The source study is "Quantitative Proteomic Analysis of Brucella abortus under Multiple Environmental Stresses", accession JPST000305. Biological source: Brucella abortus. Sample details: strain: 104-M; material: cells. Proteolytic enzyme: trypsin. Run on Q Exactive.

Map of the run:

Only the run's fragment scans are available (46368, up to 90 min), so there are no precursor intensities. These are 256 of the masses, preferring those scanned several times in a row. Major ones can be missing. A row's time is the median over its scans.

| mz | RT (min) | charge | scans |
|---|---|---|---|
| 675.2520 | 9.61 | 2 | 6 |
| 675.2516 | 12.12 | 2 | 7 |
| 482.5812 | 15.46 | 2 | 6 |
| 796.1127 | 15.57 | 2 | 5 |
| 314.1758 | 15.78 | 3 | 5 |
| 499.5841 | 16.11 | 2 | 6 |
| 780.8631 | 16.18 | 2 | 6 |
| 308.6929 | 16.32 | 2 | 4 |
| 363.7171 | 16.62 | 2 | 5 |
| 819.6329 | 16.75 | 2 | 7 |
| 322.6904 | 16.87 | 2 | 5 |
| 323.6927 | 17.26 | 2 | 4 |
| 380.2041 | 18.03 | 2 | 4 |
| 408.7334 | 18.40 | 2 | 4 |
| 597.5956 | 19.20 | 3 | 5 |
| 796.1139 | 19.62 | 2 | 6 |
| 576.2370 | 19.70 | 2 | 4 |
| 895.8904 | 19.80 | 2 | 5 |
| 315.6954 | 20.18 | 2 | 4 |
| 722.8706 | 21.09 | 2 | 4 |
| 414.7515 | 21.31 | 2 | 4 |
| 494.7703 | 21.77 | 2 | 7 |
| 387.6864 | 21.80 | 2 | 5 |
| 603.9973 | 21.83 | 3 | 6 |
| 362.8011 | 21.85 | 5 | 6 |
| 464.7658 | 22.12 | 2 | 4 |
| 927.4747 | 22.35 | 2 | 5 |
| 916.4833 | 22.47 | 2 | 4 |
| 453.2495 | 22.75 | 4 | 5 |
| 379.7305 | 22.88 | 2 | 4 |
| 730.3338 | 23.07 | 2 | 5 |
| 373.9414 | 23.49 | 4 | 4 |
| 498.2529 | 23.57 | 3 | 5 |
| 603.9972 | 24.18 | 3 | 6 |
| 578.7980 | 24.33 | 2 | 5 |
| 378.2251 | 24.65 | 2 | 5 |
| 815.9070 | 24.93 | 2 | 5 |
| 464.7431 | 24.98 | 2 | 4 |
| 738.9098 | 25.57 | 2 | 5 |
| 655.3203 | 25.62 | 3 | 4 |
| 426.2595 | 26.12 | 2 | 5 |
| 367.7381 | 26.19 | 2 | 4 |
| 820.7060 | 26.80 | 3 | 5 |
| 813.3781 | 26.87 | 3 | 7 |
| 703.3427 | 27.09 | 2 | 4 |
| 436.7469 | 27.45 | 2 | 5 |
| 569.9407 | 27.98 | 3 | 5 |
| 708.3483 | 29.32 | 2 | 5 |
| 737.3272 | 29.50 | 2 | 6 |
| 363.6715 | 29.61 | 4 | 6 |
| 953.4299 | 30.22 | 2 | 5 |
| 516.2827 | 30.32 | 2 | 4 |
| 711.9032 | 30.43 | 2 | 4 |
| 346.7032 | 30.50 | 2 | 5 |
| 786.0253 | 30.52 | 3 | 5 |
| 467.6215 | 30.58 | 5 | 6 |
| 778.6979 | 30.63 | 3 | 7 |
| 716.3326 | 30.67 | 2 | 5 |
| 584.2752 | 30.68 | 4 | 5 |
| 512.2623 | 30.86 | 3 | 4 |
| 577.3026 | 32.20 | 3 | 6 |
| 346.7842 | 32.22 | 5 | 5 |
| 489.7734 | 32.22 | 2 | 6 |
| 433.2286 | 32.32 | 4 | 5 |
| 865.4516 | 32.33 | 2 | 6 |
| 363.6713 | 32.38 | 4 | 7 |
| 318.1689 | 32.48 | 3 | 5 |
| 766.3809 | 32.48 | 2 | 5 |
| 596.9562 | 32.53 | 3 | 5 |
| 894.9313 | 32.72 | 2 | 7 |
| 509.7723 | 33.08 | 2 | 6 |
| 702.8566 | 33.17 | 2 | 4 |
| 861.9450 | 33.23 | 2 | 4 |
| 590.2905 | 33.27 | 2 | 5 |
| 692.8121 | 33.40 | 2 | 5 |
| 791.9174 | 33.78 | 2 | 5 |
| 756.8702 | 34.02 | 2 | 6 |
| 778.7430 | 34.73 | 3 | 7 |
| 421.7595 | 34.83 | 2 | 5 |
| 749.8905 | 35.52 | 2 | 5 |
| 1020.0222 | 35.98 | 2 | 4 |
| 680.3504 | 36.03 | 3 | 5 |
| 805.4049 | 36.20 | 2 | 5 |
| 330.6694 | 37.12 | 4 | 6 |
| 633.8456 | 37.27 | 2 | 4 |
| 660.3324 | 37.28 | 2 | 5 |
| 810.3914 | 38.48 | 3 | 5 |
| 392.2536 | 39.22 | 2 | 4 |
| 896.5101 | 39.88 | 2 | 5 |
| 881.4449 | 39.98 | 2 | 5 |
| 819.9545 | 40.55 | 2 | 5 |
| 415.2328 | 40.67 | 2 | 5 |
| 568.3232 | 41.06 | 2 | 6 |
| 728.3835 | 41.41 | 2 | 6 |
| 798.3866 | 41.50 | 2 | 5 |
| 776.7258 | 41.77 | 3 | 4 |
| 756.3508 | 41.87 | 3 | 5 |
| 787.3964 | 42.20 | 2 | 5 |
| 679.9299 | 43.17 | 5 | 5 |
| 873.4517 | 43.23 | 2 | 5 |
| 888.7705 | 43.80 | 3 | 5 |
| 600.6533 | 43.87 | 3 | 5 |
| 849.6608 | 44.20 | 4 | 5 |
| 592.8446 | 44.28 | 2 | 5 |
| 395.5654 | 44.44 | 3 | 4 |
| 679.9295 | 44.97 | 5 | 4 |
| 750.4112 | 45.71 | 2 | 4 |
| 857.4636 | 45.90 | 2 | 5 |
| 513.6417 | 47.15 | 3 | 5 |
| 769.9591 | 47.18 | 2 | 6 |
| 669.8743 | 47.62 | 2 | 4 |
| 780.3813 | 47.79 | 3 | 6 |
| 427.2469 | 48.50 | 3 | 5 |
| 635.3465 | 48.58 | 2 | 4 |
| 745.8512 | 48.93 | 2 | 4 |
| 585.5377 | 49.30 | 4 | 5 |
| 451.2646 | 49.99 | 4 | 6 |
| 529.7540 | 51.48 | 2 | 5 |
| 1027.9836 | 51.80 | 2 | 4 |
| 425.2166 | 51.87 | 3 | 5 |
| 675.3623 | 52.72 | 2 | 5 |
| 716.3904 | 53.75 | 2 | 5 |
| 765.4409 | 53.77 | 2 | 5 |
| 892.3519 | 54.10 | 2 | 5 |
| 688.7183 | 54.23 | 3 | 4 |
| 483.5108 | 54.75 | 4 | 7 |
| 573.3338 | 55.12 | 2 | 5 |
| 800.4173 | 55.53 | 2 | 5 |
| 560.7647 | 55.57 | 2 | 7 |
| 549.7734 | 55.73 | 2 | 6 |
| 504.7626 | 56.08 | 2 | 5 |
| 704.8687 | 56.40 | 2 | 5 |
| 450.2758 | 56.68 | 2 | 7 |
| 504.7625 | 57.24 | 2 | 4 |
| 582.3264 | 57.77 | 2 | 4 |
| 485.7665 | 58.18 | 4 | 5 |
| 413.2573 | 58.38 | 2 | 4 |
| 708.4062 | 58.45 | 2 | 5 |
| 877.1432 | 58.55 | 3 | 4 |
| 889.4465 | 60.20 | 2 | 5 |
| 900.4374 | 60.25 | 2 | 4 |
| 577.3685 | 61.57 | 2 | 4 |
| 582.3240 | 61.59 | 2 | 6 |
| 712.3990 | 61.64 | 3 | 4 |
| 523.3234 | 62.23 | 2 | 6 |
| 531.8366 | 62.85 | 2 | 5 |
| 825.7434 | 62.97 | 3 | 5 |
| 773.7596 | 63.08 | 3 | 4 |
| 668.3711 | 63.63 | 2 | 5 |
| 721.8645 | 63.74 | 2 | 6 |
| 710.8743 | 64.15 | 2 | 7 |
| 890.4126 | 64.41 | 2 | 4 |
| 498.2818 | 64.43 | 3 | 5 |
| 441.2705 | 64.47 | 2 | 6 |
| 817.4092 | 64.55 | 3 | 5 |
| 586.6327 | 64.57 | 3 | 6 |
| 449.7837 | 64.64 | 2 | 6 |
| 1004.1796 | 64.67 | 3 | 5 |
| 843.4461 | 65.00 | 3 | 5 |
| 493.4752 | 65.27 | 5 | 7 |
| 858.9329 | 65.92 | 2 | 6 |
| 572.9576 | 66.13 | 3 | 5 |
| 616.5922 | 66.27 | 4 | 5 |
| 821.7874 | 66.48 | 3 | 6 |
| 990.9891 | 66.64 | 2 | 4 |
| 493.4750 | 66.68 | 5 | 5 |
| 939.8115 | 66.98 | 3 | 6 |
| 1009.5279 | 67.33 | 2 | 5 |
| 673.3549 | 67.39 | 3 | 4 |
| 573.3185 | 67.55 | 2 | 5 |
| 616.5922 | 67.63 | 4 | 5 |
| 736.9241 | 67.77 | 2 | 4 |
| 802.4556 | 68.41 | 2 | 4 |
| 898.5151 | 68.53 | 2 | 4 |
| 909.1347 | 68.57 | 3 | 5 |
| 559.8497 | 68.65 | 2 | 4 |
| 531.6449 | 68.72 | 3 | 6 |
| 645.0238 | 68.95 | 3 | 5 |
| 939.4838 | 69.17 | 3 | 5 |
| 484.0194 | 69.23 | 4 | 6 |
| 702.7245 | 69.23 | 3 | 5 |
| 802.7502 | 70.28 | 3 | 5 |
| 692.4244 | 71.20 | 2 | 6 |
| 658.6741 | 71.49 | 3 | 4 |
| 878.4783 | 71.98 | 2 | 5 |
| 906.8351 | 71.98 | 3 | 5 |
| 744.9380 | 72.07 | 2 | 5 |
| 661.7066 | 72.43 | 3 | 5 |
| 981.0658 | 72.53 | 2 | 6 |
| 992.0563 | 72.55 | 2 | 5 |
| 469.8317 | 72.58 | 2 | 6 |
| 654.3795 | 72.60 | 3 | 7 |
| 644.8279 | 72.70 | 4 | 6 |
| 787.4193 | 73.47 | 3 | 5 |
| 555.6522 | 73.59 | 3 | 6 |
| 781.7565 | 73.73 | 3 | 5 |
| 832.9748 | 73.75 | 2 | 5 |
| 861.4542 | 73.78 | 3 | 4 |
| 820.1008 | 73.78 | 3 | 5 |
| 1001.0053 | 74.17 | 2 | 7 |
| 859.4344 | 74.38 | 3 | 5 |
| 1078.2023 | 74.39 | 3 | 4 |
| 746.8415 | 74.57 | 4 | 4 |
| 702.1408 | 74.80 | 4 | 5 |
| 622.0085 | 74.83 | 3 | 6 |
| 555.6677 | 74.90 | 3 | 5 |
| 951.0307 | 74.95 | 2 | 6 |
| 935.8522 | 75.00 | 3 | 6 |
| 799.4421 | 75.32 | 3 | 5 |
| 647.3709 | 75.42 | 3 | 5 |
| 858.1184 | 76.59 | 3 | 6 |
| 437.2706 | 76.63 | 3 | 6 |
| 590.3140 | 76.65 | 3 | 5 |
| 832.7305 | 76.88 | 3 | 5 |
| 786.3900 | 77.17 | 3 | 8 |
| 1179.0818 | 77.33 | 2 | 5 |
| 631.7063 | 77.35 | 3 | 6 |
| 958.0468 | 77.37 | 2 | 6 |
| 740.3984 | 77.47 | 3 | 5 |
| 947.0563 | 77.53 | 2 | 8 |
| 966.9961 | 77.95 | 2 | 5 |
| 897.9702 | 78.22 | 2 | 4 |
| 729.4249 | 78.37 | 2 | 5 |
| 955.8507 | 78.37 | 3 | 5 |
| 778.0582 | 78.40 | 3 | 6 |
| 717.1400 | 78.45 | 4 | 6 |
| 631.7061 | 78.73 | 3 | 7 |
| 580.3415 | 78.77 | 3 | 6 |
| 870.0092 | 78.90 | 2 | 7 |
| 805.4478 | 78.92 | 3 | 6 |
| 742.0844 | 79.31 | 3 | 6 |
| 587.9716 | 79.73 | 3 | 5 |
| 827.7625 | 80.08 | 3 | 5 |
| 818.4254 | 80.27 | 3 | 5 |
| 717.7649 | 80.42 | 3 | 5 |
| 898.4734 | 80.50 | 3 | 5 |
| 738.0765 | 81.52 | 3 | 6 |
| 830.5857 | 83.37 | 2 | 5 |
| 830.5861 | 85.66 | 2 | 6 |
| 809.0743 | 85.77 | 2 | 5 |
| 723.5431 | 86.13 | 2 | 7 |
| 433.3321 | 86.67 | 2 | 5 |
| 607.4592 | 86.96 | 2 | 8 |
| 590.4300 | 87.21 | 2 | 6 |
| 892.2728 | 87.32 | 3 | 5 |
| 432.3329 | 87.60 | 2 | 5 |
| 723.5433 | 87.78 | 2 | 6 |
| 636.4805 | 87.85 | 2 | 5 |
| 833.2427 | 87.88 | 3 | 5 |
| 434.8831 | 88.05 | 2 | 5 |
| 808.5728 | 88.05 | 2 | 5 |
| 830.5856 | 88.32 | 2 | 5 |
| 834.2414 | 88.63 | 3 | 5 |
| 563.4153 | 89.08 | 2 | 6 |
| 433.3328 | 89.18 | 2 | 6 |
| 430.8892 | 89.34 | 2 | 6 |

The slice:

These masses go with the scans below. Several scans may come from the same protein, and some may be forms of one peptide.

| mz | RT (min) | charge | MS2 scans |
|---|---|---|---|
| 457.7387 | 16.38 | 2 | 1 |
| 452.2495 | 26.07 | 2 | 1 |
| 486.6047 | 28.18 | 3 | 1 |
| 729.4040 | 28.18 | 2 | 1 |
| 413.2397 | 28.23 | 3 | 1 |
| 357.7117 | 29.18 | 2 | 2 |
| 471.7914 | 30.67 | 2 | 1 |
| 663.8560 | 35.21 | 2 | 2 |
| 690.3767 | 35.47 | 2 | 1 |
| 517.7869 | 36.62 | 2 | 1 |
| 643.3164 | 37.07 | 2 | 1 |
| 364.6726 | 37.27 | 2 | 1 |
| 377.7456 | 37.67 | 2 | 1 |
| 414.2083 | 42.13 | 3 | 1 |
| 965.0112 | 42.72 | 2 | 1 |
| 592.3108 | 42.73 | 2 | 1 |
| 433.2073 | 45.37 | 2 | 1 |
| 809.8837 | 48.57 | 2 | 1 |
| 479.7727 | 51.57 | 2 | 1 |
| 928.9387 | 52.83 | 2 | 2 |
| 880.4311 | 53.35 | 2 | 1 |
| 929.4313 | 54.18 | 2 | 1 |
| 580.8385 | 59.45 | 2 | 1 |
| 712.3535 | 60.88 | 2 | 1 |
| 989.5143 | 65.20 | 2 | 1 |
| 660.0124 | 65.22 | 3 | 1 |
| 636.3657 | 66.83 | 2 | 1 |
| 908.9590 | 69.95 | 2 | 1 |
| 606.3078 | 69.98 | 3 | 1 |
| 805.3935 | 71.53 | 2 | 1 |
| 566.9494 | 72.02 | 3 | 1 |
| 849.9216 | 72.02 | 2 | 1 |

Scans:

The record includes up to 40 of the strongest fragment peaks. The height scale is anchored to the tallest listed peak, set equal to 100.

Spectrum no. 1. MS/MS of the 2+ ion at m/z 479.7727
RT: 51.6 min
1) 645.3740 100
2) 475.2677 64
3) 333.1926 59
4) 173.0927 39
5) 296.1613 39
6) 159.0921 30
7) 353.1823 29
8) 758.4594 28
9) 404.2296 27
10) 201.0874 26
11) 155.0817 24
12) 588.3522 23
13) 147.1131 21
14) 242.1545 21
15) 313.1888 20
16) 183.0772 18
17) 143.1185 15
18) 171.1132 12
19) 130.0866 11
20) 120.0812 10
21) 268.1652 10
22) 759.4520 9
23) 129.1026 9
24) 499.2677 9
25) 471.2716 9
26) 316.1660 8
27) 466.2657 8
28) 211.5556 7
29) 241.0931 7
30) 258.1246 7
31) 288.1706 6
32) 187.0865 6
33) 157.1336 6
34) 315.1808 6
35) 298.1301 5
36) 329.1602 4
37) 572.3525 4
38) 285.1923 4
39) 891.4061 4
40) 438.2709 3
Matches:
* EALGLAAWK - 99%
Source protein: Ancillary SecYEG translocon subunit (BruAb1_0400, Q57EY7)
Annotated peaks: 147.1131 = y1+, 333.1926 = y2+, 404.2296 = y3+, 475.2677 = y4+, 588.3522 = y5+, 645.3740 = y6+, 758.4594 = y7+, 201.0874 = b2+, 129.1026 = y1-H2O+, 130.0866 = y1-NH3+, 315.1808 = y2-H2O+, 316.1660 = y2-NH3+, 183.0772 = b2-H2O+, 296.1613 = b3-H2O+, 353.1823 = b4-H2O+, 466.2657 = b5-H2O+, 173.0927 = a2+, 143.1185 = int(LG-CO), 171.1132 = int(LG), 258.1246 = int(AW), 313.1888 = int(GLAA), 329.1602 = int(AAW), 159.0921 = immonium W

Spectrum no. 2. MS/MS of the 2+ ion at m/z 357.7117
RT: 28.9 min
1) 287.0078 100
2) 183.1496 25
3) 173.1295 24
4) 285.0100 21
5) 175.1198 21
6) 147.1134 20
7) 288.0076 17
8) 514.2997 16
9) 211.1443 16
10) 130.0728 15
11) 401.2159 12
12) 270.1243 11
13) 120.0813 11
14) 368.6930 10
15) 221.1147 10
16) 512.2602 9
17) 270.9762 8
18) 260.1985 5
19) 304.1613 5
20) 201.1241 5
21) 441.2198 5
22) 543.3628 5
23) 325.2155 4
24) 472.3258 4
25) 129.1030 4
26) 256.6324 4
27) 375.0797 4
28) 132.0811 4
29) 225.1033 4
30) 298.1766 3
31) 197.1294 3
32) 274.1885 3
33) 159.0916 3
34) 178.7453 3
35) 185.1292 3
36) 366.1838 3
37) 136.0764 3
Matches: no peptide assigned

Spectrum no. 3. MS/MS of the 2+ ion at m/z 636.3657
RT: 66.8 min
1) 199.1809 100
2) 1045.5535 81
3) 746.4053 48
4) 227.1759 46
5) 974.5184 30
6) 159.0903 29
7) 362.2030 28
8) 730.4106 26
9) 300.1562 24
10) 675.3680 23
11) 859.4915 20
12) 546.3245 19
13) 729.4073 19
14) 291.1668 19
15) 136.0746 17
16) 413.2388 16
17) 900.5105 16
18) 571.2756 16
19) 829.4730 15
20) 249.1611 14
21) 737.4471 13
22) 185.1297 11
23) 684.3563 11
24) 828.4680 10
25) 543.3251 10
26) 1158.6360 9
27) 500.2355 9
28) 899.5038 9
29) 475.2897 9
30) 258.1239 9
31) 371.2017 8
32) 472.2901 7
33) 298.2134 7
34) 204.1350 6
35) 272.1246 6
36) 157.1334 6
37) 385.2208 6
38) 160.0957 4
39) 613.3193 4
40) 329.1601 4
Matches:
* LLADLAEAIASGK - 99%
Source protein: UDP-N-acetylglucosamine--N-acetylmuramyl-(pentapeptide) pyrophosphoryl-undecaprenol N-acetylglucosamine transferase (murG, Q57C78)
Annotated peaks: 204.1350 = y2+, 291.1668 = y3+, 362.2030 = y4+, 475.2897 = y5+, 546.3245 = y6+, 675.3680 = y7+, 746.4053 = y8+, 859.4915 = y9+, 974.5184 = y10+, 1045.5535 = y11+, 1158.6360 = y12+, 227.1759 = b2+, 298.2134 = b3+, 413.2388 = b4+, 199.1809 = a2+, 157.1334 = int(LA-CO), 185.1297 = int(LA), 272.1246 = int(AEA), 300.1562 = int(LAD)

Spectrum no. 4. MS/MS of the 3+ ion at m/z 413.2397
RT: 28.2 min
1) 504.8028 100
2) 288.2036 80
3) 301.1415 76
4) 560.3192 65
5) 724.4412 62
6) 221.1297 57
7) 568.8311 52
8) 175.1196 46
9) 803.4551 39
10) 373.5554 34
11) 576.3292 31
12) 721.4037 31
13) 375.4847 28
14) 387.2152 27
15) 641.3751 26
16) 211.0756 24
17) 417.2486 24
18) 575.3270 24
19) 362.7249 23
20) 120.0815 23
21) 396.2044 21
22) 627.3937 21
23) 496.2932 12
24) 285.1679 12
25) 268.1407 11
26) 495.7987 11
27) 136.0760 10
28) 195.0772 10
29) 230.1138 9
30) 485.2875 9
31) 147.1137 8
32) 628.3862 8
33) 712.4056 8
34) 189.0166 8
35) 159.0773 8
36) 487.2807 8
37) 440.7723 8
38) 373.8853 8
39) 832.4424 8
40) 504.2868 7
Matches:
* TQQRPPLEIR - 99%
Source protein: 4-hydroxy-3-methylbut-2-enyl diphosphate reductase (ispH, Q57EP6)
Annotated peaks: 175.1196 = y1+, 288.2036 = y2+, 417.2486 = y3+, 627.3937 = y5+, 724.4412 = y6+, 362.7249 = y6++, 440.7723 = y7++, 504.8028 = y8++, 568.8311 = y9++, 230.1138 = b2+, 495.7987 = y8-H2O++, 496.2932 = y8-NH3++, 560.3192 = y9-NH3++, 803.4551 = b7-H2O+, 285.1679 = int(QR)

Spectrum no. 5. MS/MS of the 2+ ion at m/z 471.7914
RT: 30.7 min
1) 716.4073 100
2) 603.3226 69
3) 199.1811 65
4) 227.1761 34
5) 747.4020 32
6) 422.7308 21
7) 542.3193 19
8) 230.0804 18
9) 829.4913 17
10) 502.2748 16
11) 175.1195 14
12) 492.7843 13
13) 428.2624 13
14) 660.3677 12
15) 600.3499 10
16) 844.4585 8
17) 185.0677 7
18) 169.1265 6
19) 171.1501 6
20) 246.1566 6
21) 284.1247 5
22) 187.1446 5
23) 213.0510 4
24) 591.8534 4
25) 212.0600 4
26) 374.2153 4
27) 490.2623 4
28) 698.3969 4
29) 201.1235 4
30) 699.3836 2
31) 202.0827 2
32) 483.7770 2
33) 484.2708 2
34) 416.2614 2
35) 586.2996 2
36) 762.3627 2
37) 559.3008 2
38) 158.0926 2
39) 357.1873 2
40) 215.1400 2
Matches:
* LLITQQAR - 99%
Source protein: UDP-N-acetylglucosamine--N-acetylmuramyl-(pentapeptide) pyrophosphoryl-undecaprenol N-acetylglucosamine transferase (murG, Q57C78)
Annotated peaks: 175.1195 = y1+, 246.1566 = y2+, 374.2153 = y3+, 502.2748 = y4+, 603.3226 = y5+, 716.4073 = y6+, 829.4913 = y7+, 227.1761 = b2+, 158.0926 = y1-NH3+, 357.1873 = y3-NH3+, 586.2996 = y5-NH3+, 698.3969 = y6-H2O+, 699.3836 = y6-NH3+, 199.1811 = a2+, 187.1446 = int(IT-CO), 215.1400 = int(IT)
Probably mixed in: VPSGLESVR (2+, m/z 472.27): 490.2623 = y4+, 660.3677 = y6+, 747.4020 = y7+, 844.4585 = y8+

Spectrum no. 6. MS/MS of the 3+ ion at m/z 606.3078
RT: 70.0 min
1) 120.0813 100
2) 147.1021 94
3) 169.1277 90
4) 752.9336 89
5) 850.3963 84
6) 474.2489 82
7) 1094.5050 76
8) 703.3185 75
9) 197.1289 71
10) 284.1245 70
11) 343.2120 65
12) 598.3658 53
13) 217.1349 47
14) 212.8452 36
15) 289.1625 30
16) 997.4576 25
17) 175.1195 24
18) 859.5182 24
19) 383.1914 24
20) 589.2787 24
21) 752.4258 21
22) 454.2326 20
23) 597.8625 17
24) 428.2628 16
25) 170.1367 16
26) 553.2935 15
Matches:
* LGVPADVAPFFNDMPAR - 99%
Source protein: UDP-N-acetylglucosamine--N-acetylmuramyl-(pentapeptide) pyrophosphoryl-undecaprenol N-acetylglucosamine transferase (murG, Q57C78)
Annotated peaks: 175.1195 = y1+, 343.2120 = y3+, 474.2489 = y4+, 589.2787 = y5+, 703.3185 = y6+, 850.3963 = y7+, 997.4576 = y8+, 1094.5050 = y9+, 553.2935 = b6+, 197.1289 = int(VP), 284.1245 = int(PAD), 383.1914 = int(VPAD), 454.2326 = int(PADVA), 120.0813 = immonium F

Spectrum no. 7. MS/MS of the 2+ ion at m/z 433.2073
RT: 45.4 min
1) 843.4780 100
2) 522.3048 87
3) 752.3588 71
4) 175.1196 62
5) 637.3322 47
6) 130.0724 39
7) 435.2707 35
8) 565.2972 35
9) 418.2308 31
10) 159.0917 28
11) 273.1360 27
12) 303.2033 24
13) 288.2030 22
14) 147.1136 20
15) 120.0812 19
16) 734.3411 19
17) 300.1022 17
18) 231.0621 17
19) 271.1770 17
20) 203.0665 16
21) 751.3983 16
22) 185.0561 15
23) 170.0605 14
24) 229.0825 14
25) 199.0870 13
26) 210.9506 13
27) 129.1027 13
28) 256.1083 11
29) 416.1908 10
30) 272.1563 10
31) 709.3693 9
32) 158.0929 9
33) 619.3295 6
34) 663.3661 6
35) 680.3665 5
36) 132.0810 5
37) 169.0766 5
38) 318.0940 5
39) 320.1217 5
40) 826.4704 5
Matches:
* [+42.0106]-ADDSFIR - 99%
Source protein: Ancillary SecYEG translocon subunit (BruAb1_0400, Q57EY7)
Annotated peaks: 175.1196 = y1+, 288.2030 = y2+, 435.2707 = y3+, 522.3048 = y4+, 637.3322 = y5+, 752.3588 = y6+, 229.0825 = b2+, 158.0929 = y1-NH3+, 271.1770 = y2-NH3+, 185.0561 = int(DS-H2O), 203.0665 = int(DS), 231.0621 = int(DD), 318.0940 = int(DDS), 120.0812 = immonium F

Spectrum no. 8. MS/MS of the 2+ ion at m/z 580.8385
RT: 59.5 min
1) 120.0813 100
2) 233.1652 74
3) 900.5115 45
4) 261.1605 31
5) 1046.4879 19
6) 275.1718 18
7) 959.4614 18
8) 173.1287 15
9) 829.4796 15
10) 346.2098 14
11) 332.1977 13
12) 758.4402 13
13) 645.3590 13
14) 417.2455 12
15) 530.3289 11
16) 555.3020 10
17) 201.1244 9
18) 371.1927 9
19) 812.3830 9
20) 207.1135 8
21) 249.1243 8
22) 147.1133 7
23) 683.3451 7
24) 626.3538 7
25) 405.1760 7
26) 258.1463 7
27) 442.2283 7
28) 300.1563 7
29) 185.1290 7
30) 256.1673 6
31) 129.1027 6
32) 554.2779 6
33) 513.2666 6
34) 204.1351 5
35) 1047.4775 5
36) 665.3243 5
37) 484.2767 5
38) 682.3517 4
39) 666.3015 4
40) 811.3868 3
Matches:
* FLAALDLAAAGK - 99%
Source protein: Ancillary SecYEG translocon subunit (BruAb1_0400, Q57EY7)
Annotated peaks: 147.1133 = y1+, 204.1351 = y2+, 275.1718 = y3+, 346.2098 = y4+, 417.2455 = y5+, 530.3289 = y6+, 645.3590 = y7+, 758.4402 = y8+, 829.4796 = y9+, 900.5115 = y10+, 261.1605 = b2+, 332.1977 = b3+, 129.1027 = y1-H2O+, 258.1463 = y3-NH3+, 233.1652 = a2+, 185.1290 = int(LA), 256.1673 = int(LAA), 300.1563 = int(ALD), 371.1927 = int(AALD), 120.0813 = immonium F

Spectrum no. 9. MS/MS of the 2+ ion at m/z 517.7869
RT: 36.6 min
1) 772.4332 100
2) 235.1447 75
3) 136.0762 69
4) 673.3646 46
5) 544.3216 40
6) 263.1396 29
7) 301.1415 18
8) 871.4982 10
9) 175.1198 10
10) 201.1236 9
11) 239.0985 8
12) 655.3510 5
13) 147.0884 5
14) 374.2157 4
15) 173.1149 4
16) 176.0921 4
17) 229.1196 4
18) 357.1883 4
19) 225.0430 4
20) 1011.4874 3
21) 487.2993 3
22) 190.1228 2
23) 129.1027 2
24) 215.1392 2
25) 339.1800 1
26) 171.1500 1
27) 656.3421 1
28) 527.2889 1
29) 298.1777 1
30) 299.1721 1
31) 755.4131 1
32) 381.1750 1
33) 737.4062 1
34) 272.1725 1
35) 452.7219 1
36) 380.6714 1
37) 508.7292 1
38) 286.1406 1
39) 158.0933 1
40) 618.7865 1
Matches:
* YVVEGLQAR - 99%
Source protein: 4-hydroxy-3-methylbut-2-enyl diphosphate reductase (ispH, Q57EP6)
Annotated peaks: 175.1198 = y1+, 374.2157 = y3+, 487.2993 = y4+, 544.3216 = y5+, 673.3646 = y6+, 772.4332 = y7+, 871.4982 = y8+, 263.1396 = b2+, 158.0933 = y1-NH3+, 357.1883 = y3-NH3+, 655.3510 = y6-H2O+, 656.3421 = y6-NH3+, 755.4131 = y7-NH3+, 235.1447 = a2+, 201.1236 = int(VE-CO), 229.1196 = int(VE), 286.1406 = int(VEG), 299.1721 = int(GLQ), 136.0762 = immonium Y

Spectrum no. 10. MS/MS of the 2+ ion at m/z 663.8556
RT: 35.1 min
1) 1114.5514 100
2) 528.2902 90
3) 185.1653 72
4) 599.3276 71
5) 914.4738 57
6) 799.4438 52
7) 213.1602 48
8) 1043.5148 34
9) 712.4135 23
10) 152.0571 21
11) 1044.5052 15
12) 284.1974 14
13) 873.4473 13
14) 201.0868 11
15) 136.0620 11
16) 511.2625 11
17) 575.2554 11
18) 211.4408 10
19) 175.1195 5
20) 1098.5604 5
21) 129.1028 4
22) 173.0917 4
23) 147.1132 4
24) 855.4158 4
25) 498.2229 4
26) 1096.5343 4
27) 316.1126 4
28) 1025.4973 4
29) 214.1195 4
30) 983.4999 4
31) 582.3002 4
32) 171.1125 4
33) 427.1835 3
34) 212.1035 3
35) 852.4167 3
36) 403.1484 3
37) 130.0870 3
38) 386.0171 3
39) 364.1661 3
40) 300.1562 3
Matches:
* LVAEDSLAPANAR - 99%
Source protein: Ancillary SecYEG translocon subunit (BruAb1_0400, Q57EY7)
Annotated peaks: 175.1195 = y1+, 528.2902 = y5+, 599.3276 = y6+, 712.4135 = y7+, 799.4438 = y8+, 914.4738 = y9+, 1043.5148 = y10+, 1114.5514 = y11+, 213.1602 = b2+, 284.1974 = b3+, 511.2625 = y5-NH3+, 582.3002 = y6-NH3+, 1025.4973 = y10-H2O+, 1096.5343 = y11-H2O+, 185.1653 = a2+, 171.1125 = int(VA), 173.0917 = int(AE-CO), 201.0868 = int(AE), 300.1562 = int(VAE), 316.1126 = int(AED), 403.1484 = int(AEDS)

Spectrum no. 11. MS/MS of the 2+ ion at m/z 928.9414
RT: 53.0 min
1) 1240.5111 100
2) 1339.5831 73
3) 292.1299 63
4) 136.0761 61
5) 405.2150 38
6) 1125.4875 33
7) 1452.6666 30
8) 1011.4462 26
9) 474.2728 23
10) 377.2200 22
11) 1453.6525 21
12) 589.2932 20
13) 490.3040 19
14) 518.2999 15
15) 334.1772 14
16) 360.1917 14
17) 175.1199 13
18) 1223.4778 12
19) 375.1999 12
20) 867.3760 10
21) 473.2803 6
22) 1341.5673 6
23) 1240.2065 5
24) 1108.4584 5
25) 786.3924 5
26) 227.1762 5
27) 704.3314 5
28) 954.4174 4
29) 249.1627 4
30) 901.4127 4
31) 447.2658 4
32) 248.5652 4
Matches:
* AGYLLVDNGSYDDVAER - 99%
Source protein: Ancillary SecYEG translocon subunit (BruAb1_0400, Q57EY7)
Annotated peaks: 175.1199 = y1+, 375.1999 = y3+, 474.2728 = y4+, 589.2932 = y5+, 704.3314 = y6+, 954.4174 = y8+, 1011.4462 = y9+, 1125.4875 = y10+, 1240.5111 = y11+, 1339.5831 = y12+, 1452.6666 = y13+, 292.1299 = b3+, 405.2150 = b4+, 518.2999 = b5+, 1108.4584 = y10-NH3+, 1223.4778 = y11-NH3+, 377.2200 = a4+, 490.3040 = a5+, 227.1762 = int(LL), 334.1772 = int(GYL), 447.2658 = int(GYLL), 136.0761 = immonium Y

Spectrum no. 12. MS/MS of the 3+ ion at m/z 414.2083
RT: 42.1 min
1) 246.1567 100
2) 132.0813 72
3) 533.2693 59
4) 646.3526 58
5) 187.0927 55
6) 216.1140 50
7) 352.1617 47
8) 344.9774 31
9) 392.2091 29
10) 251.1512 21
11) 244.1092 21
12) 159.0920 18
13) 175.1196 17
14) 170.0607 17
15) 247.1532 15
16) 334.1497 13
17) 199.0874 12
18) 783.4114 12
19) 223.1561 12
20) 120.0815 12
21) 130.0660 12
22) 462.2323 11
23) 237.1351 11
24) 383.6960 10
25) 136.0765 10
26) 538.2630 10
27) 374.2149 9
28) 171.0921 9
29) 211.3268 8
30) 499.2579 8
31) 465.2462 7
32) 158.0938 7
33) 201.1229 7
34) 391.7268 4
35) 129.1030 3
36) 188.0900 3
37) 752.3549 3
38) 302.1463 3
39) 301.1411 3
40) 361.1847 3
Matches:
* GWDVHLATDAR - 99%
Source protein: UDP-N-acetylglucosamine--N-acetylmuramyl-(pentapeptide) pyrophosphoryl-undecaprenol N-acetylglucosamine transferase (murG, Q57C78)
Annotated peaks: 175.1196 = y1+, 246.1567 = y2+, 361.1847 = y3+, 462.2323 = y4+, 533.2693 = y5+, 646.3526 = y6+, 783.4114 = y7+, 392.2091 = y7++, 499.2579 = y9++, 244.1092 = b2+, 158.0938 = y1-NH3+, 383.6960 = y7-NH3++, 216.1140 = a2+, 223.1561 = int(HL-CO), 237.1351 = int(VH), 251.1512 = int(HL), 352.1617 = int(DVH), 465.2462 = int(DVHL), 159.0920 = immonium W

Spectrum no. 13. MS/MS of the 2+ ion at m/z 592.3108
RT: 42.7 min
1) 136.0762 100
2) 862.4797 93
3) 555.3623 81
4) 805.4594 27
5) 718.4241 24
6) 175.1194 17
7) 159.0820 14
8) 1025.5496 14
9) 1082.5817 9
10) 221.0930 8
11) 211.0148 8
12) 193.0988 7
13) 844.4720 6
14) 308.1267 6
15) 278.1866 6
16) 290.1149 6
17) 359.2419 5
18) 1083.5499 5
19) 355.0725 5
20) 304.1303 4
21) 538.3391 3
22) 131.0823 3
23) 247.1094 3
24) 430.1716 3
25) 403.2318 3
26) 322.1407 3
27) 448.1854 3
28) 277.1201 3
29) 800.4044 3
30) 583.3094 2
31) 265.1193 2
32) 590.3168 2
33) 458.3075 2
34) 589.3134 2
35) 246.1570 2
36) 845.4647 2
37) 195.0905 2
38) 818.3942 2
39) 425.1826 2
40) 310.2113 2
Matches:
* TGYGSYPVLAR - 99%
Source protein: Ancillary SecYEG translocon subunit (BruAb1_0400, Q57EY7)
Annotated peaks: 175.1194 = y1+, 246.1570 = y2+, 359.2419 = y3+, 458.3075 = y4+, 555.3623 = y5+, 278.1866 = y5++, 718.4241 = y6+, 805.4594 = y7+, 403.2318 = y7++, 862.4797 = y8+, 1025.5496 = y9+, 322.1407 = b3+, 538.3391 = y5-NH3+, 844.4720 = y8-H2O+, 845.4647 = y8-NH3+, 304.1303 = b3-H2O+, 448.1854 = b5-H2O+, 131.0823 = a2+, 583.3094 = precursor-H2O++, 193.0988 = int(GY-CO), 221.0930 = int(GY), 290.1149 = int(YGS-H2O), 308.1267 = int(YGS), 310.2113 = int(PVL), 136.0762 = immonium Y

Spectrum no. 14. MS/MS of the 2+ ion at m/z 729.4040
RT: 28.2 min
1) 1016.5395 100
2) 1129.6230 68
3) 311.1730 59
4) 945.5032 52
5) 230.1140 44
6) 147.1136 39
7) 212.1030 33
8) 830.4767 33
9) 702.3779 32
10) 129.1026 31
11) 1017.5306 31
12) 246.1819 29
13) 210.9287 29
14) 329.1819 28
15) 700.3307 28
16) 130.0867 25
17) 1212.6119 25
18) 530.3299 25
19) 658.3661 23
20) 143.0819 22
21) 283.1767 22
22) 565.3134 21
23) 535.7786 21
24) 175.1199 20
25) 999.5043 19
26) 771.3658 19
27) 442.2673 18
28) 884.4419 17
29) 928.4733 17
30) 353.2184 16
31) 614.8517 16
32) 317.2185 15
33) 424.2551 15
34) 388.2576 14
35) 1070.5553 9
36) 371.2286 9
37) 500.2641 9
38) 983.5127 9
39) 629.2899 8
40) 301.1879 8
Matches:
* AASVLADKGDAAAAVK - 99%
Source protein: Ancillary SecYEG translocon subunit (BruAb1_0400, Q57EY7)
Annotated peaks: 147.1136 = y1+, 246.1819 = y2+, 317.2185 = y3+, 388.2576 = y4+, 530.3299 = y6+, 702.3779 = y8+, 830.4767 = y9+, 945.5032 = y10+, 1016.5395 = y11+, 1129.6230 = y12+, 565.3134 = y12++, 614.8517 = y13++, 658.3661 = y14++, 143.0819 = b2+, 230.1140 = b3+, 329.1819 = b4+, 442.2673 = b5+, 928.4733 = b10+, 999.5043 = b11+, 500.2641 = b11++, 1070.5553 = b12+, 535.7786 = b12++, 1212.6119 = b14+, 129.1026 = y1-H2O+, 130.0867 = y1-NH3+, 371.2286 = y4-NH3+, 212.1030 = b3-H2O+, 311.1730 = b4-H2O+, 424.2551 = b5-H2O+, 301.1879 = a4+

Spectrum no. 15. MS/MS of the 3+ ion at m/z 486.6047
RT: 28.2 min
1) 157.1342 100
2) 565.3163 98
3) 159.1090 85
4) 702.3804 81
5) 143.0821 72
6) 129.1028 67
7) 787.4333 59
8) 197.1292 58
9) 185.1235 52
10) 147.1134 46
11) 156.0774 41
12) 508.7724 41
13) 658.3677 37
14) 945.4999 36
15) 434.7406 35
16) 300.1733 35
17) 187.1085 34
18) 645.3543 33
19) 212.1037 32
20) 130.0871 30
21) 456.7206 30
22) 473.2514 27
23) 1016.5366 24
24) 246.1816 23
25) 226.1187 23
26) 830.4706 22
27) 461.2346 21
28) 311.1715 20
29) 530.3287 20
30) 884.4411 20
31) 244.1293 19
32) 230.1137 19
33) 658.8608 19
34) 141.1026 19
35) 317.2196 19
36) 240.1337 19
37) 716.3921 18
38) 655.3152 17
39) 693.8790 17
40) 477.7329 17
The same neutral mass as scan 14, in a different charge state and at about the same time. The peaks in common include that scan's y3+, y6+, y8+, y9+, y10+, y11+, y12++ and y14++.
Matches:
* AASVLADKGDAAAAVK - 99%
Source protein: Ancillary SecYEG translocon subunit (BruAb1_0400, Q57EY7)
Annotated peaks: 147.1134 = y1+, 246.1816 = y2+, 317.2196 = y3+, 530.3287 = y6+, 645.3543 = y7+, 702.3804 = y8+, 830.4706 = y9+, 945.4999 = y10+, 473.2514 = y10++, 1016.5366 = y11+, 508.7724 = y11++, 565.3163 = y12++, 658.3677 = y14++, 693.8790 = y15++, 143.0821 = b2+, 230.1137 = b3+, 129.1028 = y1-H2O+, 130.0871 = y1-NH3+, 212.1037 = b3-H2O+, 311.1715 = b4-H2O+, 187.1085 = int(SV), 244.1293 = int(DK)

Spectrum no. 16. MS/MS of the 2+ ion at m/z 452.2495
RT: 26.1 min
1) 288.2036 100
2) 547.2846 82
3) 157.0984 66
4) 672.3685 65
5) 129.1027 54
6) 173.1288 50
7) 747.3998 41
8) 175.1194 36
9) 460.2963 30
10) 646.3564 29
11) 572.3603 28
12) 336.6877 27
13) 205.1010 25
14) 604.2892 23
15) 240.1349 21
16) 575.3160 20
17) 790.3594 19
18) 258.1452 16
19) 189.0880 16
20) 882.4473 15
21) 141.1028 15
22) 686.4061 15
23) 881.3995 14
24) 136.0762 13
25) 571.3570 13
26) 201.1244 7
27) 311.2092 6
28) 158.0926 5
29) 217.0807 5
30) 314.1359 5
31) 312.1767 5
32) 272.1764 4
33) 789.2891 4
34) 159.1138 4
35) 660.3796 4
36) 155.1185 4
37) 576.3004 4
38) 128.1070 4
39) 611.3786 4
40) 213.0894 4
Matches:
* GVTVSGDIR - 99%
Source protein: Hydrolase, haloacid dehalogenase-like family (BruAb1_0514, Q57EM9)
Annotated peaks: 175.1194 = y1+, 288.2036 = y2+, 547.2846 = y5+, 646.3564 = y6+, 747.3998 = y7+, 157.0984 = b2+, 258.1452 = b3+, 158.0926 = y1-NH3+, 240.1349 = b3-H2O+, 129.1027 = a2+, 173.1288 = int(VT-CO), 201.1244 = int(VT)

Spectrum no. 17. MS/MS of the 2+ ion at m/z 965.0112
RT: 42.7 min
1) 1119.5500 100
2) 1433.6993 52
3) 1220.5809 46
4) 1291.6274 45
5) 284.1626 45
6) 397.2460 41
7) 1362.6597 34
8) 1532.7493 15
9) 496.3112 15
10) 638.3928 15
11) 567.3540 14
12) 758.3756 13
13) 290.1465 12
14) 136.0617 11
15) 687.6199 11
Matches:
* SPVLVAAATPYTPAGKDDR - 99%
Source protein: UDP-N-acetylglucosamine--N-acetylmuramyl-(pentapeptide) pyrophosphoryl-undecaprenol N-acetylglucosamine transferase (murG, Q57C78)
Annotated peaks: 290.1465 = y2+, 758.3756 = y7+, 1119.5500 = y10+, 1220.5809 = y11+, 1291.6274 = y12+, 1362.6597 = y13+, 1433.6993 = y14+, 1532.7493 = y15+, 284.1626 = b3+, 397.2460 = b4+, 496.3112 = b5+, 567.3540 = b6+, 638.3928 = b7+

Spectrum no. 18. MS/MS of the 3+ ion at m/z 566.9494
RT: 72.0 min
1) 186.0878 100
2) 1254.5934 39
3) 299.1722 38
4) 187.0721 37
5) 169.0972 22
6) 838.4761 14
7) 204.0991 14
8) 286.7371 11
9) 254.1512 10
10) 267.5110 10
Matches:
* ANIMLDLMHSAGVAAQG - 90%
Source protein: Ancillary SecYEG translocon subunit (BruAb1_0400, Q57EY7)
Annotated peaks: 204.0991 = y2+, 186.0878 = b2+, 299.1722 = b3+, 1254.5934 = b12+, 187.0721 = y2-NH3+

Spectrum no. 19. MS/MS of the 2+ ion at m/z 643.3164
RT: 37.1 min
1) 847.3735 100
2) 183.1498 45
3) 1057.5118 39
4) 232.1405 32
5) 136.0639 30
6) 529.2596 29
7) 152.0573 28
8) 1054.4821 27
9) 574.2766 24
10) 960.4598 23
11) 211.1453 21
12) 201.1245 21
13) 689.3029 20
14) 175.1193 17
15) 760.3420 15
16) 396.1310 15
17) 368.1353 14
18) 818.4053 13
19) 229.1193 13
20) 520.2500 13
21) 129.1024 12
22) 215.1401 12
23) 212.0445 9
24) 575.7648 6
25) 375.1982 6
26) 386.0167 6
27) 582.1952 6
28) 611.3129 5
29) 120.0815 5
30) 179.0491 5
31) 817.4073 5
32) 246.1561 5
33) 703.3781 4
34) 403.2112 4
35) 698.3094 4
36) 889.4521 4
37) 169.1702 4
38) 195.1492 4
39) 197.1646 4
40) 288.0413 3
Matches:
* VEPLSADGNPMR - 99%
Source protein: Ancillary SecYEG translocon subunit (BruAb1_0400, Q57EY7)
Annotated peaks: 175.1193 = y1+, 403.2112 = y3+, 574.2766 = y5+, 689.3029 = y6+, 760.3420 = y7+, 847.3735 = y8+, 960.4598 = y9+, 1057.5118 = y10+, 529.2596 = y10++, 229.1193 = b2+, 520.2500 = y10-H2O++, 201.1245 = a2+, 183.1498 = int(PL-CO), 211.1453 = int(PL)

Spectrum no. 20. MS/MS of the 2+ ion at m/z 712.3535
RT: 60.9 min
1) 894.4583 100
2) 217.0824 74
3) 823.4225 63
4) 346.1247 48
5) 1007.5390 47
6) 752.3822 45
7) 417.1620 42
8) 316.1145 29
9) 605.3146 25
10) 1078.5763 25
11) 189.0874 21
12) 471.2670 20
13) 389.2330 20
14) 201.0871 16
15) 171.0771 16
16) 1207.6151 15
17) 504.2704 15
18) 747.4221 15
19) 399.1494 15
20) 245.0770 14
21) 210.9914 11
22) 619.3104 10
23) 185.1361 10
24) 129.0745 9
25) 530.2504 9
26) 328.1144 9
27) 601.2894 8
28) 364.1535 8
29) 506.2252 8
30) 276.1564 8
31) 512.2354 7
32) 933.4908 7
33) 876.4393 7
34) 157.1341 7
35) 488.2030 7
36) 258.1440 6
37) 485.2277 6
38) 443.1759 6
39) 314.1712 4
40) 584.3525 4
Matches:
* TDEALAAFTDLEK - 99%
Source protein: Ancillary SecYEG translocon subunit (BruAb1_0400, Q57EY7)
Annotated peaks: 276.1564 = y2+, 389.2330 = y3+, 504.2704 = y4+, 605.3146 = y5+, 752.3822 = y6+, 823.4225 = y7+, 894.4583 = y8+, 1007.5390 = y9+, 1078.5763 = y10+, 1207.6151 = y11+, 217.0824 = b2+, 346.1247 = b3+, 417.1620 = b4+, 530.2504 = b5+, 601.2894 = b6+, 258.1440 = y2-H2O+, 876.4393 = y8-H2O+, 328.1144 = b3-H2O+, 399.1494 = b4-H2O+, 512.2354 = b5-H2O+, 189.0874 = a2+, 201.0871 = int(EA), 245.0770 = int(DE), 314.1712 = int(EAL), 316.1145 = int(DEA), 364.1535 = int(FTD)

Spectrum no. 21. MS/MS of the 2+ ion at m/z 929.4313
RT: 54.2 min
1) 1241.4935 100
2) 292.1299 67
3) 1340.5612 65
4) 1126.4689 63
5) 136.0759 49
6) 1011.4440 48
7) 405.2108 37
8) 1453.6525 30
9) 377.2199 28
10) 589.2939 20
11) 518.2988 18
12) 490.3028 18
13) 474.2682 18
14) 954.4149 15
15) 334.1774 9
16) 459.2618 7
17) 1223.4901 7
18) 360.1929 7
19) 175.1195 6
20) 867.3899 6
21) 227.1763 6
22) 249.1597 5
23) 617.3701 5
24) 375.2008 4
Compared with scan 11, the neutral mass is about 0.98 Da heavier. The peaks in common include scan 11's b4+, b5+, y1+, y3+, y4+, y5+, y8+ and y9+. Shifted by that mass: that scan's y10+ to 1126.4689, y11+ to 1241.4935, y12+ to 1340.5612, y13+ to 1453.6525.
Matches:
* AGYLLVDN[+0.9840]GSYDDVAER - 99%
Source protein: Ancillary SecYEG translocon subunit (BruAb1_0400, Q57EY7)
Annotated peaks: 175.1195 = y1+, 375.2008 = y3+, 474.2682 = y4+, 589.2939 = y5+, 867.3899 = y7+, 954.4149 = y8+, 1011.4440 = y9+, 1126.4689 = y10+, 1241.4935 = y11+, 1340.5612 = y12+, 1453.6525 = y13+, 292.1299 = b3+, 405.2108 = b4+, 518.2988 = b5+, 617.3701 = b6+, 1223.4901 = y11-H2O+, 377.2199 = a4+, 490.3028 = a5+, 227.1763 = int(LL), 334.1774 = int(GYL), 136.0759 = immonium Y

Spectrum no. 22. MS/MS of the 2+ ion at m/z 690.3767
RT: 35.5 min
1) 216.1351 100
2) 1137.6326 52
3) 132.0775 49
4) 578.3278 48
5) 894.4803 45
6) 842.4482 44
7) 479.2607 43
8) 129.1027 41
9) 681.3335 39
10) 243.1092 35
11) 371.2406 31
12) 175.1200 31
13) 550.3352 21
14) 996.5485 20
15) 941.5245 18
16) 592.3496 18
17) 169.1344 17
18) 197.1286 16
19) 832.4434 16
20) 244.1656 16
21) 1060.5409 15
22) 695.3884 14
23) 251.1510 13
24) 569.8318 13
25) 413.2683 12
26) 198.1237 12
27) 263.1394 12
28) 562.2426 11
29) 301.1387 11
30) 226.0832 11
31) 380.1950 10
Matches:
* NQPVVFSAHGVPK - 90%
Source protein: 4-hydroxy-3-methylbut-2-enyl diphosphate reductase (ispH, Q57EP6)
Annotated peaks: 244.1656 = y2+, 695.3884 = y7+, 842.4482 = y8+, 941.5245 = y9+, 1137.6326 = y11+, 243.1092 = b2+, 129.1027 = y1-H2O+, 226.0832 = b2-NH3+

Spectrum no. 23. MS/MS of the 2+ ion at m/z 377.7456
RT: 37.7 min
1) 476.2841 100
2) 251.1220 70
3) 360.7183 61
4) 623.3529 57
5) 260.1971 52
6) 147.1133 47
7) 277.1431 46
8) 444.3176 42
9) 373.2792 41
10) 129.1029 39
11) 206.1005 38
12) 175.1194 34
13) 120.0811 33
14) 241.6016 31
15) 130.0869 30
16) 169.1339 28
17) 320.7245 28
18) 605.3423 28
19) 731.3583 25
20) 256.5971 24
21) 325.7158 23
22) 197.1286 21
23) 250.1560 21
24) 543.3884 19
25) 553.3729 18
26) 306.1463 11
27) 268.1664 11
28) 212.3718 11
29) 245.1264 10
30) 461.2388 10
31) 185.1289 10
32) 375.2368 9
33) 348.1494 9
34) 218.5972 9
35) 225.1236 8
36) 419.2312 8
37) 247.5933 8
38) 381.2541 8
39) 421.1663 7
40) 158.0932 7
Matches:
* NPVALLK - 99%
Source protein: UDP-N-acetylglucosamine--N-acetylmuramyl-(pentapeptide) pyrophosphoryl-undecaprenol N-acetylglucosamine transferase (murG, Q57C78)
Annotated peaks: 147.1133 = y1+, 260.1971 = y2+, 373.2792 = y3+, 444.3176 = y4+, 543.3884 = y5+, 320.7245 = y6++, 129.1029 = y1-H2O+, 130.0869 = y1-NH3+, 268.1664 = int(PVA)

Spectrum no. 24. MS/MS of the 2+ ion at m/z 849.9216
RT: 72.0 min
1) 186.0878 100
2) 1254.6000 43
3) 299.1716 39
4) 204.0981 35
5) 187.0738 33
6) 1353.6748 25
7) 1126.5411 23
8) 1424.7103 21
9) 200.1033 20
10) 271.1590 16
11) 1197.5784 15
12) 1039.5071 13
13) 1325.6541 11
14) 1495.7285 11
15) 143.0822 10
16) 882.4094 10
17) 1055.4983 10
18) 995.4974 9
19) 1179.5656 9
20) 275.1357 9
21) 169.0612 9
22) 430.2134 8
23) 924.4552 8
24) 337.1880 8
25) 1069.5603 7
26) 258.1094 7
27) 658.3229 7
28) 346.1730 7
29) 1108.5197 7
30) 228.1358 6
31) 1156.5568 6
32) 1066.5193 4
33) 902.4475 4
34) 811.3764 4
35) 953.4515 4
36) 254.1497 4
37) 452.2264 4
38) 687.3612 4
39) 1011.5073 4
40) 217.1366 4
Same neutral mass as scan 18, at another charge and at about the same time. The peaks in common include that scan's b2+, b3+, b12+ and y2+.
Matches:
* ANIMLDLMHSAGVAAQG - 99%
Source protein: Ancillary SecYEG translocon subunit (BruAb1_0400, Q57EY7)
Annotated peaks: 204.0981 = y2+, 275.1357 = y3+, 346.1730 = y4+, 1156.5568 = y12+, 186.0878 = b2+, 299.1716 = b3+, 430.2134 = b4+, 658.3229 = b6+, 902.4475 = b8+, 1039.5071 = b9+, 1126.5411 = b10+, 1197.5784 = b11+, 1254.6000 = b12+, 1353.6748 = b13+, 1424.7103 = b14+, 1495.7285 = b15+, 187.0738 = y2-NH3+, 258.1094 = y3-NH3+, 169.0612 = b2-NH3+, 1108.5197 = b10-H2O+, 1179.5656 = b11-H2O+, 1011.5073 = a9+, 143.0822 = int(AA), 200.1033 = int(AQ), 228.1358 = int(NI)

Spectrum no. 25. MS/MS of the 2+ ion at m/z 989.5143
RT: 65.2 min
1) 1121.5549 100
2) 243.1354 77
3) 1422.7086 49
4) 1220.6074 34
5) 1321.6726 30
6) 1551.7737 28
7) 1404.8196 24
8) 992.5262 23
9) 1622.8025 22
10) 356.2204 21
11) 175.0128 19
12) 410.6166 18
Matches:
* IELAETTVETENFLVNR - 99%
Source protein: 4-hydroxy-3-methylbut-2-enyl diphosphate reductase (ispH, Q57EP6)
Annotated peaks: 992.5262 = y8+, 1121.5549 = y9+, 1220.6074 = y10+, 1321.6726 = y11+, 1422.7086 = y12+, 1551.7737 = y13+, 1622.8025 = y14+, 243.1354 = b2+, 356.2204 = b3+

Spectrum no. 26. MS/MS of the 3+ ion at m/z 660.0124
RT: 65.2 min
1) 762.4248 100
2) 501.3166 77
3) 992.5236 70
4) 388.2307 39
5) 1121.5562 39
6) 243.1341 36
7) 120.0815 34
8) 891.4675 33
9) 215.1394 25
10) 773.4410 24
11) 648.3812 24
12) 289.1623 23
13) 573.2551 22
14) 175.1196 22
The same neutral mass as scan 25, at another charge and at about the same time. Shared peaks include scan 25's b2+, y8+ and y9+.
Matches:
* IELAETTVETENFLVNR - 99%
Source protein: 4-hydroxy-3-methylbut-2-enyl diphosphate reductase (ispH, Q57EP6)
Annotated peaks: 175.1196 = y1+, 289.1623 = y2+, 388.2307 = y3+, 501.3166 = y4+, 648.3812 = y5+, 762.4248 = y6+, 891.4675 = y7+, 992.5236 = y8+, 1121.5562 = y9+, 243.1341 = b2+, 215.1394 = a2+, 120.0815 = immonium F

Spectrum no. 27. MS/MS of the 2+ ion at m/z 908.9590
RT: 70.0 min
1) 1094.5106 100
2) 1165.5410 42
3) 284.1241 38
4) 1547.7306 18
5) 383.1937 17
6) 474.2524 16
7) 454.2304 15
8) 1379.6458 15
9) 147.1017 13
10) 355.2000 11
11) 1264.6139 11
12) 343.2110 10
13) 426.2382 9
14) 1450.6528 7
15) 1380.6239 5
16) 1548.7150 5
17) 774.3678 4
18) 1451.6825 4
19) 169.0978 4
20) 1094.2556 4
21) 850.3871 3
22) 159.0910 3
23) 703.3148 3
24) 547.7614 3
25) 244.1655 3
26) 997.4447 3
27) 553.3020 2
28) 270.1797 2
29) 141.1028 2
Same neutral mass as scan 6, at another charge and at about the same time. Recurring here: that scan's b6+, y3+, y4+, y6+, y7+, y8+ and y9+.
Matches:
* LGVPADVAPFFNDMPAR - 99%
Source protein: UDP-N-acetylglucosamine--N-acetylmuramyl-(pentapeptide) pyrophosphoryl-undecaprenol N-acetylglucosamine transferase (murG, Q57C78)
Annotated peaks: 343.2110 = y3+, 474.2524 = y4+, 703.3148 = y6+, 850.3871 = y7+, 997.4447 = y8+, 1094.5106 = y9+, 547.7614 = y9++, 1165.5410 = y10+, 1264.6139 = y11+, 1379.6458 = y12+, 1450.6528 = y13+, 1547.7306 = y14+, 774.3678 = y14++, 270.1797 = b3+, 553.3020 = b6+, 141.1028 = int(PA-CO), 169.0978 = int(PA), 284.1241 = int(PAD), 383.1937 = int(VPAD), 454.2304 = int(PADVA)

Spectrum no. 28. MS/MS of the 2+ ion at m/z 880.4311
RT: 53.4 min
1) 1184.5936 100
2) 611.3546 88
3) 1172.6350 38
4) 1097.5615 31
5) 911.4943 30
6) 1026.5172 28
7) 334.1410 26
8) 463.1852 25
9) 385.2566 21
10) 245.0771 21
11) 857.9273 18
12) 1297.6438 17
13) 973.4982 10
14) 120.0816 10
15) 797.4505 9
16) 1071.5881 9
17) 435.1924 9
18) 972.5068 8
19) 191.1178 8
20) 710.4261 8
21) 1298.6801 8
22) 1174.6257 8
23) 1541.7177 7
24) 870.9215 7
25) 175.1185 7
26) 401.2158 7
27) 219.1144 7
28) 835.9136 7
Matches:
* AFDEISADNSVPEPLR - 99%
Source protein: Ancillary SecYEG translocon subunit (BruAb1_0400, Q57EY7)
Annotated peaks: 175.1185 = y1+, 385.2566 = y3+, 611.3546 = y5+, 710.4261 = y6+, 797.4505 = y7+, 911.4943 = y8+, 1026.5172 = y9+, 1097.5615 = y10+, 1184.5936 = y11+, 1541.7177 = y14+, 219.1144 = b2+, 334.1410 = b3+, 463.1852 = b4+, 835.9136 = y15-H2O++, 191.1178 = a2+, 245.0771 = int(DE), 120.0816 = immonium F

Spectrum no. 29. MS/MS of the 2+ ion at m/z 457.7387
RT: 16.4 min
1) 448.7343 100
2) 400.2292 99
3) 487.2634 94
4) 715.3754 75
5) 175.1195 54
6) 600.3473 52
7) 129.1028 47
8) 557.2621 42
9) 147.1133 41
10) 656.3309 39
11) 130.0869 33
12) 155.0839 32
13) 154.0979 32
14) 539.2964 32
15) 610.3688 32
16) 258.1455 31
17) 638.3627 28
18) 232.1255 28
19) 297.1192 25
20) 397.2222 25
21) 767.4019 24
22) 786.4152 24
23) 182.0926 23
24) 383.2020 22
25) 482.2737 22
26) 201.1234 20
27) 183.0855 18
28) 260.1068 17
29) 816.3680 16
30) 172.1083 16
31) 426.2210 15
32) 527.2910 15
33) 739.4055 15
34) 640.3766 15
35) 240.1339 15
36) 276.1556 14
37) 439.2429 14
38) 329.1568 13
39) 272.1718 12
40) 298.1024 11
Matches:
* QADLSPQR - 99%
Source protein: UDP-N-acetylglucosamine--N-acetylmuramyl-(pentapeptide) pyrophosphoryl-undecaprenol N-acetylglucosamine transferase (murG, Q57C78)
Annotated peaks: 175.1195 = y1+, 400.2292 = y3+, 487.2634 = y4+, 600.3473 = y5+, 715.3754 = y6+, 786.4152 = y7+, 383.2020 = y3-NH3+, 182.0926 = b2-H2O+, 297.1192 = b3-H2O+, 298.1024 = b3-NH3+, 172.1083 = a2+, 448.7343 = precursor-H2O++, 201.1234 = int(LS)

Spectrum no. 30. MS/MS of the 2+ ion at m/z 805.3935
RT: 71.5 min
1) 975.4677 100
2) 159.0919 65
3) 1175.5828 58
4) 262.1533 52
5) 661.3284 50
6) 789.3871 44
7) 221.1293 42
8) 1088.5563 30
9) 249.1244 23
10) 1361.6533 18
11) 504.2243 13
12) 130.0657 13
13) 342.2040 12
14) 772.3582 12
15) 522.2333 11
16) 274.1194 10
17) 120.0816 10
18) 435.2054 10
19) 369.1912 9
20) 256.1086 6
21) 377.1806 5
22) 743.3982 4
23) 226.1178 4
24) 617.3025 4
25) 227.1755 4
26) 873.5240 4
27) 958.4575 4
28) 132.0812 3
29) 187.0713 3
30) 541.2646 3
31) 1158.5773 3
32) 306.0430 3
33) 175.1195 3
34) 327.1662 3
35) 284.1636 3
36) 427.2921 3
Matches:
* TFWSLWQGNLDSR - 99%
Source protein: UDP-N-acetylglucosamine--N-acetylmuramyl-(pentapeptide) pyrophosphoryl-undecaprenol N-acetylglucosamine transferase (murG, Q57C78)
Annotated peaks: 175.1195 = y1+, 262.1533 = y2+, 377.1806 = y3+, 661.3284 = y6+, 789.3871 = y7+, 975.4677 = y8+, 1088.5563 = y9+, 1175.5828 = y10+, 1361.6533 = y11+, 249.1244 = b2+, 435.2054 = b3+, 522.2333 = b4+, 772.3582 = y7-NH3+, 504.2243 = b4-H2O+, 617.3025 = b5-H2O+, 221.1293 = a2+, 256.1086 = int(WS-H2O), 274.1194 = int(WS), 120.0816 = immonium F, 159.0919 = immonium W

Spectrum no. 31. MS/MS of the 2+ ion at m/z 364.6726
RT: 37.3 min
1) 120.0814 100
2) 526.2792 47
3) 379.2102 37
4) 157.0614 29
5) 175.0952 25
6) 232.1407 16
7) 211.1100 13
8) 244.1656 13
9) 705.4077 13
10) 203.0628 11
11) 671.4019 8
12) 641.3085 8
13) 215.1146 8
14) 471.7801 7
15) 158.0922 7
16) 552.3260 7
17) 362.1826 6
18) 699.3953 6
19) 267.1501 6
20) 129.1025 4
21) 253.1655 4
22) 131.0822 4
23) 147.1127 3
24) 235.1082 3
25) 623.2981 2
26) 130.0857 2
Matches: no reliable match

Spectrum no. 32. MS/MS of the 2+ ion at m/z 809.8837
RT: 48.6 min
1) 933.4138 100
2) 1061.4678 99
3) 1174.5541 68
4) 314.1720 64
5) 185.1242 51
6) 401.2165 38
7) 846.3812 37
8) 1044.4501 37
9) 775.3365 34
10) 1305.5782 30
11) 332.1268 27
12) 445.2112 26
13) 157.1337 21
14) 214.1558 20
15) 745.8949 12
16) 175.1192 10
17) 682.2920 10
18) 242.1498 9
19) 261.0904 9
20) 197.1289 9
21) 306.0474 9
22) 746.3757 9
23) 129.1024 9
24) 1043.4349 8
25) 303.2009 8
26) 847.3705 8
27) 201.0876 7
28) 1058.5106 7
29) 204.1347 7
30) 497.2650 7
Matches:
* LAEMLQSAMNEPER - 99%
Source protein: UDP-N-acetylglucosamine--N-acetylmuramyl-(pentapeptide) pyrophosphoryl-undecaprenol N-acetylglucosamine transferase (murG, Q57C78)
Annotated peaks: 175.1192 = y1+, 401.2165 = y3+, 775.3365 = y6+, 846.3812 = y7+, 933.4138 = y8+, 1061.4678 = y9+, 1174.5541 = y10+, 1305.5782 = y11+, 314.1720 = b3+, 445.2112 = b4+, 1044.4501 = y9-NH3+, 157.1337 = a2+, 201.0876 = int(AE), 214.1558 = int(LQ-CO), 242.1498 = int(LQ), 261.0904 = int(EM), 332.1268 = int(AEM)

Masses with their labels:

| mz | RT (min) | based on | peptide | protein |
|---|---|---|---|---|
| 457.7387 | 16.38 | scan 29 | QADLSPQR | murG |
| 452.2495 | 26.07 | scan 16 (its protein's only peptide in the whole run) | GVTVSGDIR | Hydrolase, haloacid dehalogenase-like family (Q57EM9) (rests on one peptide) |
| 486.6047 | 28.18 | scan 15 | AASVLADKGDAAAAVK | Ancillary SecYEG translocon subunit (Q57EY7) |
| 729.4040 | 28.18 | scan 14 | AASVLADKGDAAAAVK | Ancillary SecYEG translocon subunit (Q57EY7) |
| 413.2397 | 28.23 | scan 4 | TQQRPPLEIR | ispH |
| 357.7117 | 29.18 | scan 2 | not assigned | - |
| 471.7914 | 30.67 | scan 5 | LLITQQAR | murG |
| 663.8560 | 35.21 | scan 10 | LVAEDSLAPANAR | Ancillary SecYEG translocon subunit (Q57EY7) |
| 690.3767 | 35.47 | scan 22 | NQPVVFSAHGVPK | ispH |
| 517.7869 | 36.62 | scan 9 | YVVEGLQAR | ispH |
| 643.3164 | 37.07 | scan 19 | VEPLSADGNPMR | Ancillary SecYEG translocon subunit (Q57EY7) |
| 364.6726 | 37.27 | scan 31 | not assigned | - |
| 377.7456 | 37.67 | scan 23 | NPVALLK | murG |
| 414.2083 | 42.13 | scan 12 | GWDVHLATDAR | murG |
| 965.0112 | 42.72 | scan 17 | SPVLVAAATPYTPAGKDDR | murG |
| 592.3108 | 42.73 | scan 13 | TGYGSYPVLAR | Ancillary SecYEG translocon subunit (Q57EY7) |
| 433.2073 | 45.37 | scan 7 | [+42.0106]-ADDSFIR | Ancillary SecYEG translocon subunit (Q57EY7) |
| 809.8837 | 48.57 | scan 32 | LAEMLQSAMNEPER | murG |
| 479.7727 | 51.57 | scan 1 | EALGLAAWK | Ancillary SecYEG translocon subunit (Q57EY7) |
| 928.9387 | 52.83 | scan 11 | AGYLLVDNGSYDDVAER | Ancillary SecYEG translocon subunit (Q57EY7) |
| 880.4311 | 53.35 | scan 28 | AFDEISADNSVPEPLR | Ancillary SecYEG translocon subunit (Q57EY7) |
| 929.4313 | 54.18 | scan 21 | AGYLLVDN[+0.9840]GSYDDVAER | Ancillary SecYEG translocon subunit (Q57EY7) |
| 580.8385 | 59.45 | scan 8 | FLAALDLAAAGK | Ancillary SecYEG translocon subunit (Q57EY7) |
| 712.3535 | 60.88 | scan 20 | TDEALAAFTDLEK | Ancillary SecYEG translocon subunit (Q57EY7) |
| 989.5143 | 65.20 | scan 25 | IELAETTVETENFLVNR | ispH |
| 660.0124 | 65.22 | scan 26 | IELAETTVETENFLVNR | ispH |
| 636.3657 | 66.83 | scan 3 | LLADLAEAIASGK | murG |
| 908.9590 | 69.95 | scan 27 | LGVPADVAPFFNDMPAR | murG |
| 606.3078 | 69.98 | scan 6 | LGVPADVAPFFNDMPAR | murG |
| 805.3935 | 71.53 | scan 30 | TFWSLWQGNLDSR | murG |
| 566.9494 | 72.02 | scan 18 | ANIMLDLMHSAGVAAQG | Ancillary SecYEG translocon subunit (Q57EY7) |
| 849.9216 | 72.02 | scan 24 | ANIMLDLMHSAGVAAQG | Ancillary SecYEG translocon subunit (Q57EY7) |

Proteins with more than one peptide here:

- Scans 1, 7, 8, 10, 11, 13, 14, 15, 18, 19, 20, 21, 24 and 28: 11 peptides of Ancillary SecYEG translocon subunit (BruAb1_0400, Q57EY7). These scans cover residues 2-8, 62-97, 100-131, 138-166, 171-179, 192-204 and 207-223 of its 223 residues.
- Scans 3, 5, 6, 12, 17, 23, 27, 29, 30 and 32: 9 peptides of UDP-N-acetylglucosamine--N-acetylmuramyl-(pentapeptide) pyrophosphoryl-undecaprenol N-acetylglucosamine transferase (murG, Q57C78). These scans cover residues 35-45, 70-89, 170-188, 222-229, 243-259, 316-337 and 356-368 of its 379 residues.
- Scans 4, 9, 22, 25 and 26: 4 peptides of 4-hydroxy-3-methylbut-2-enyl diphosphate reductase (ispH, Q57EP6). These scans cover residues 2-11, 51-59, 76-88 and 299-315 of its 346 residues.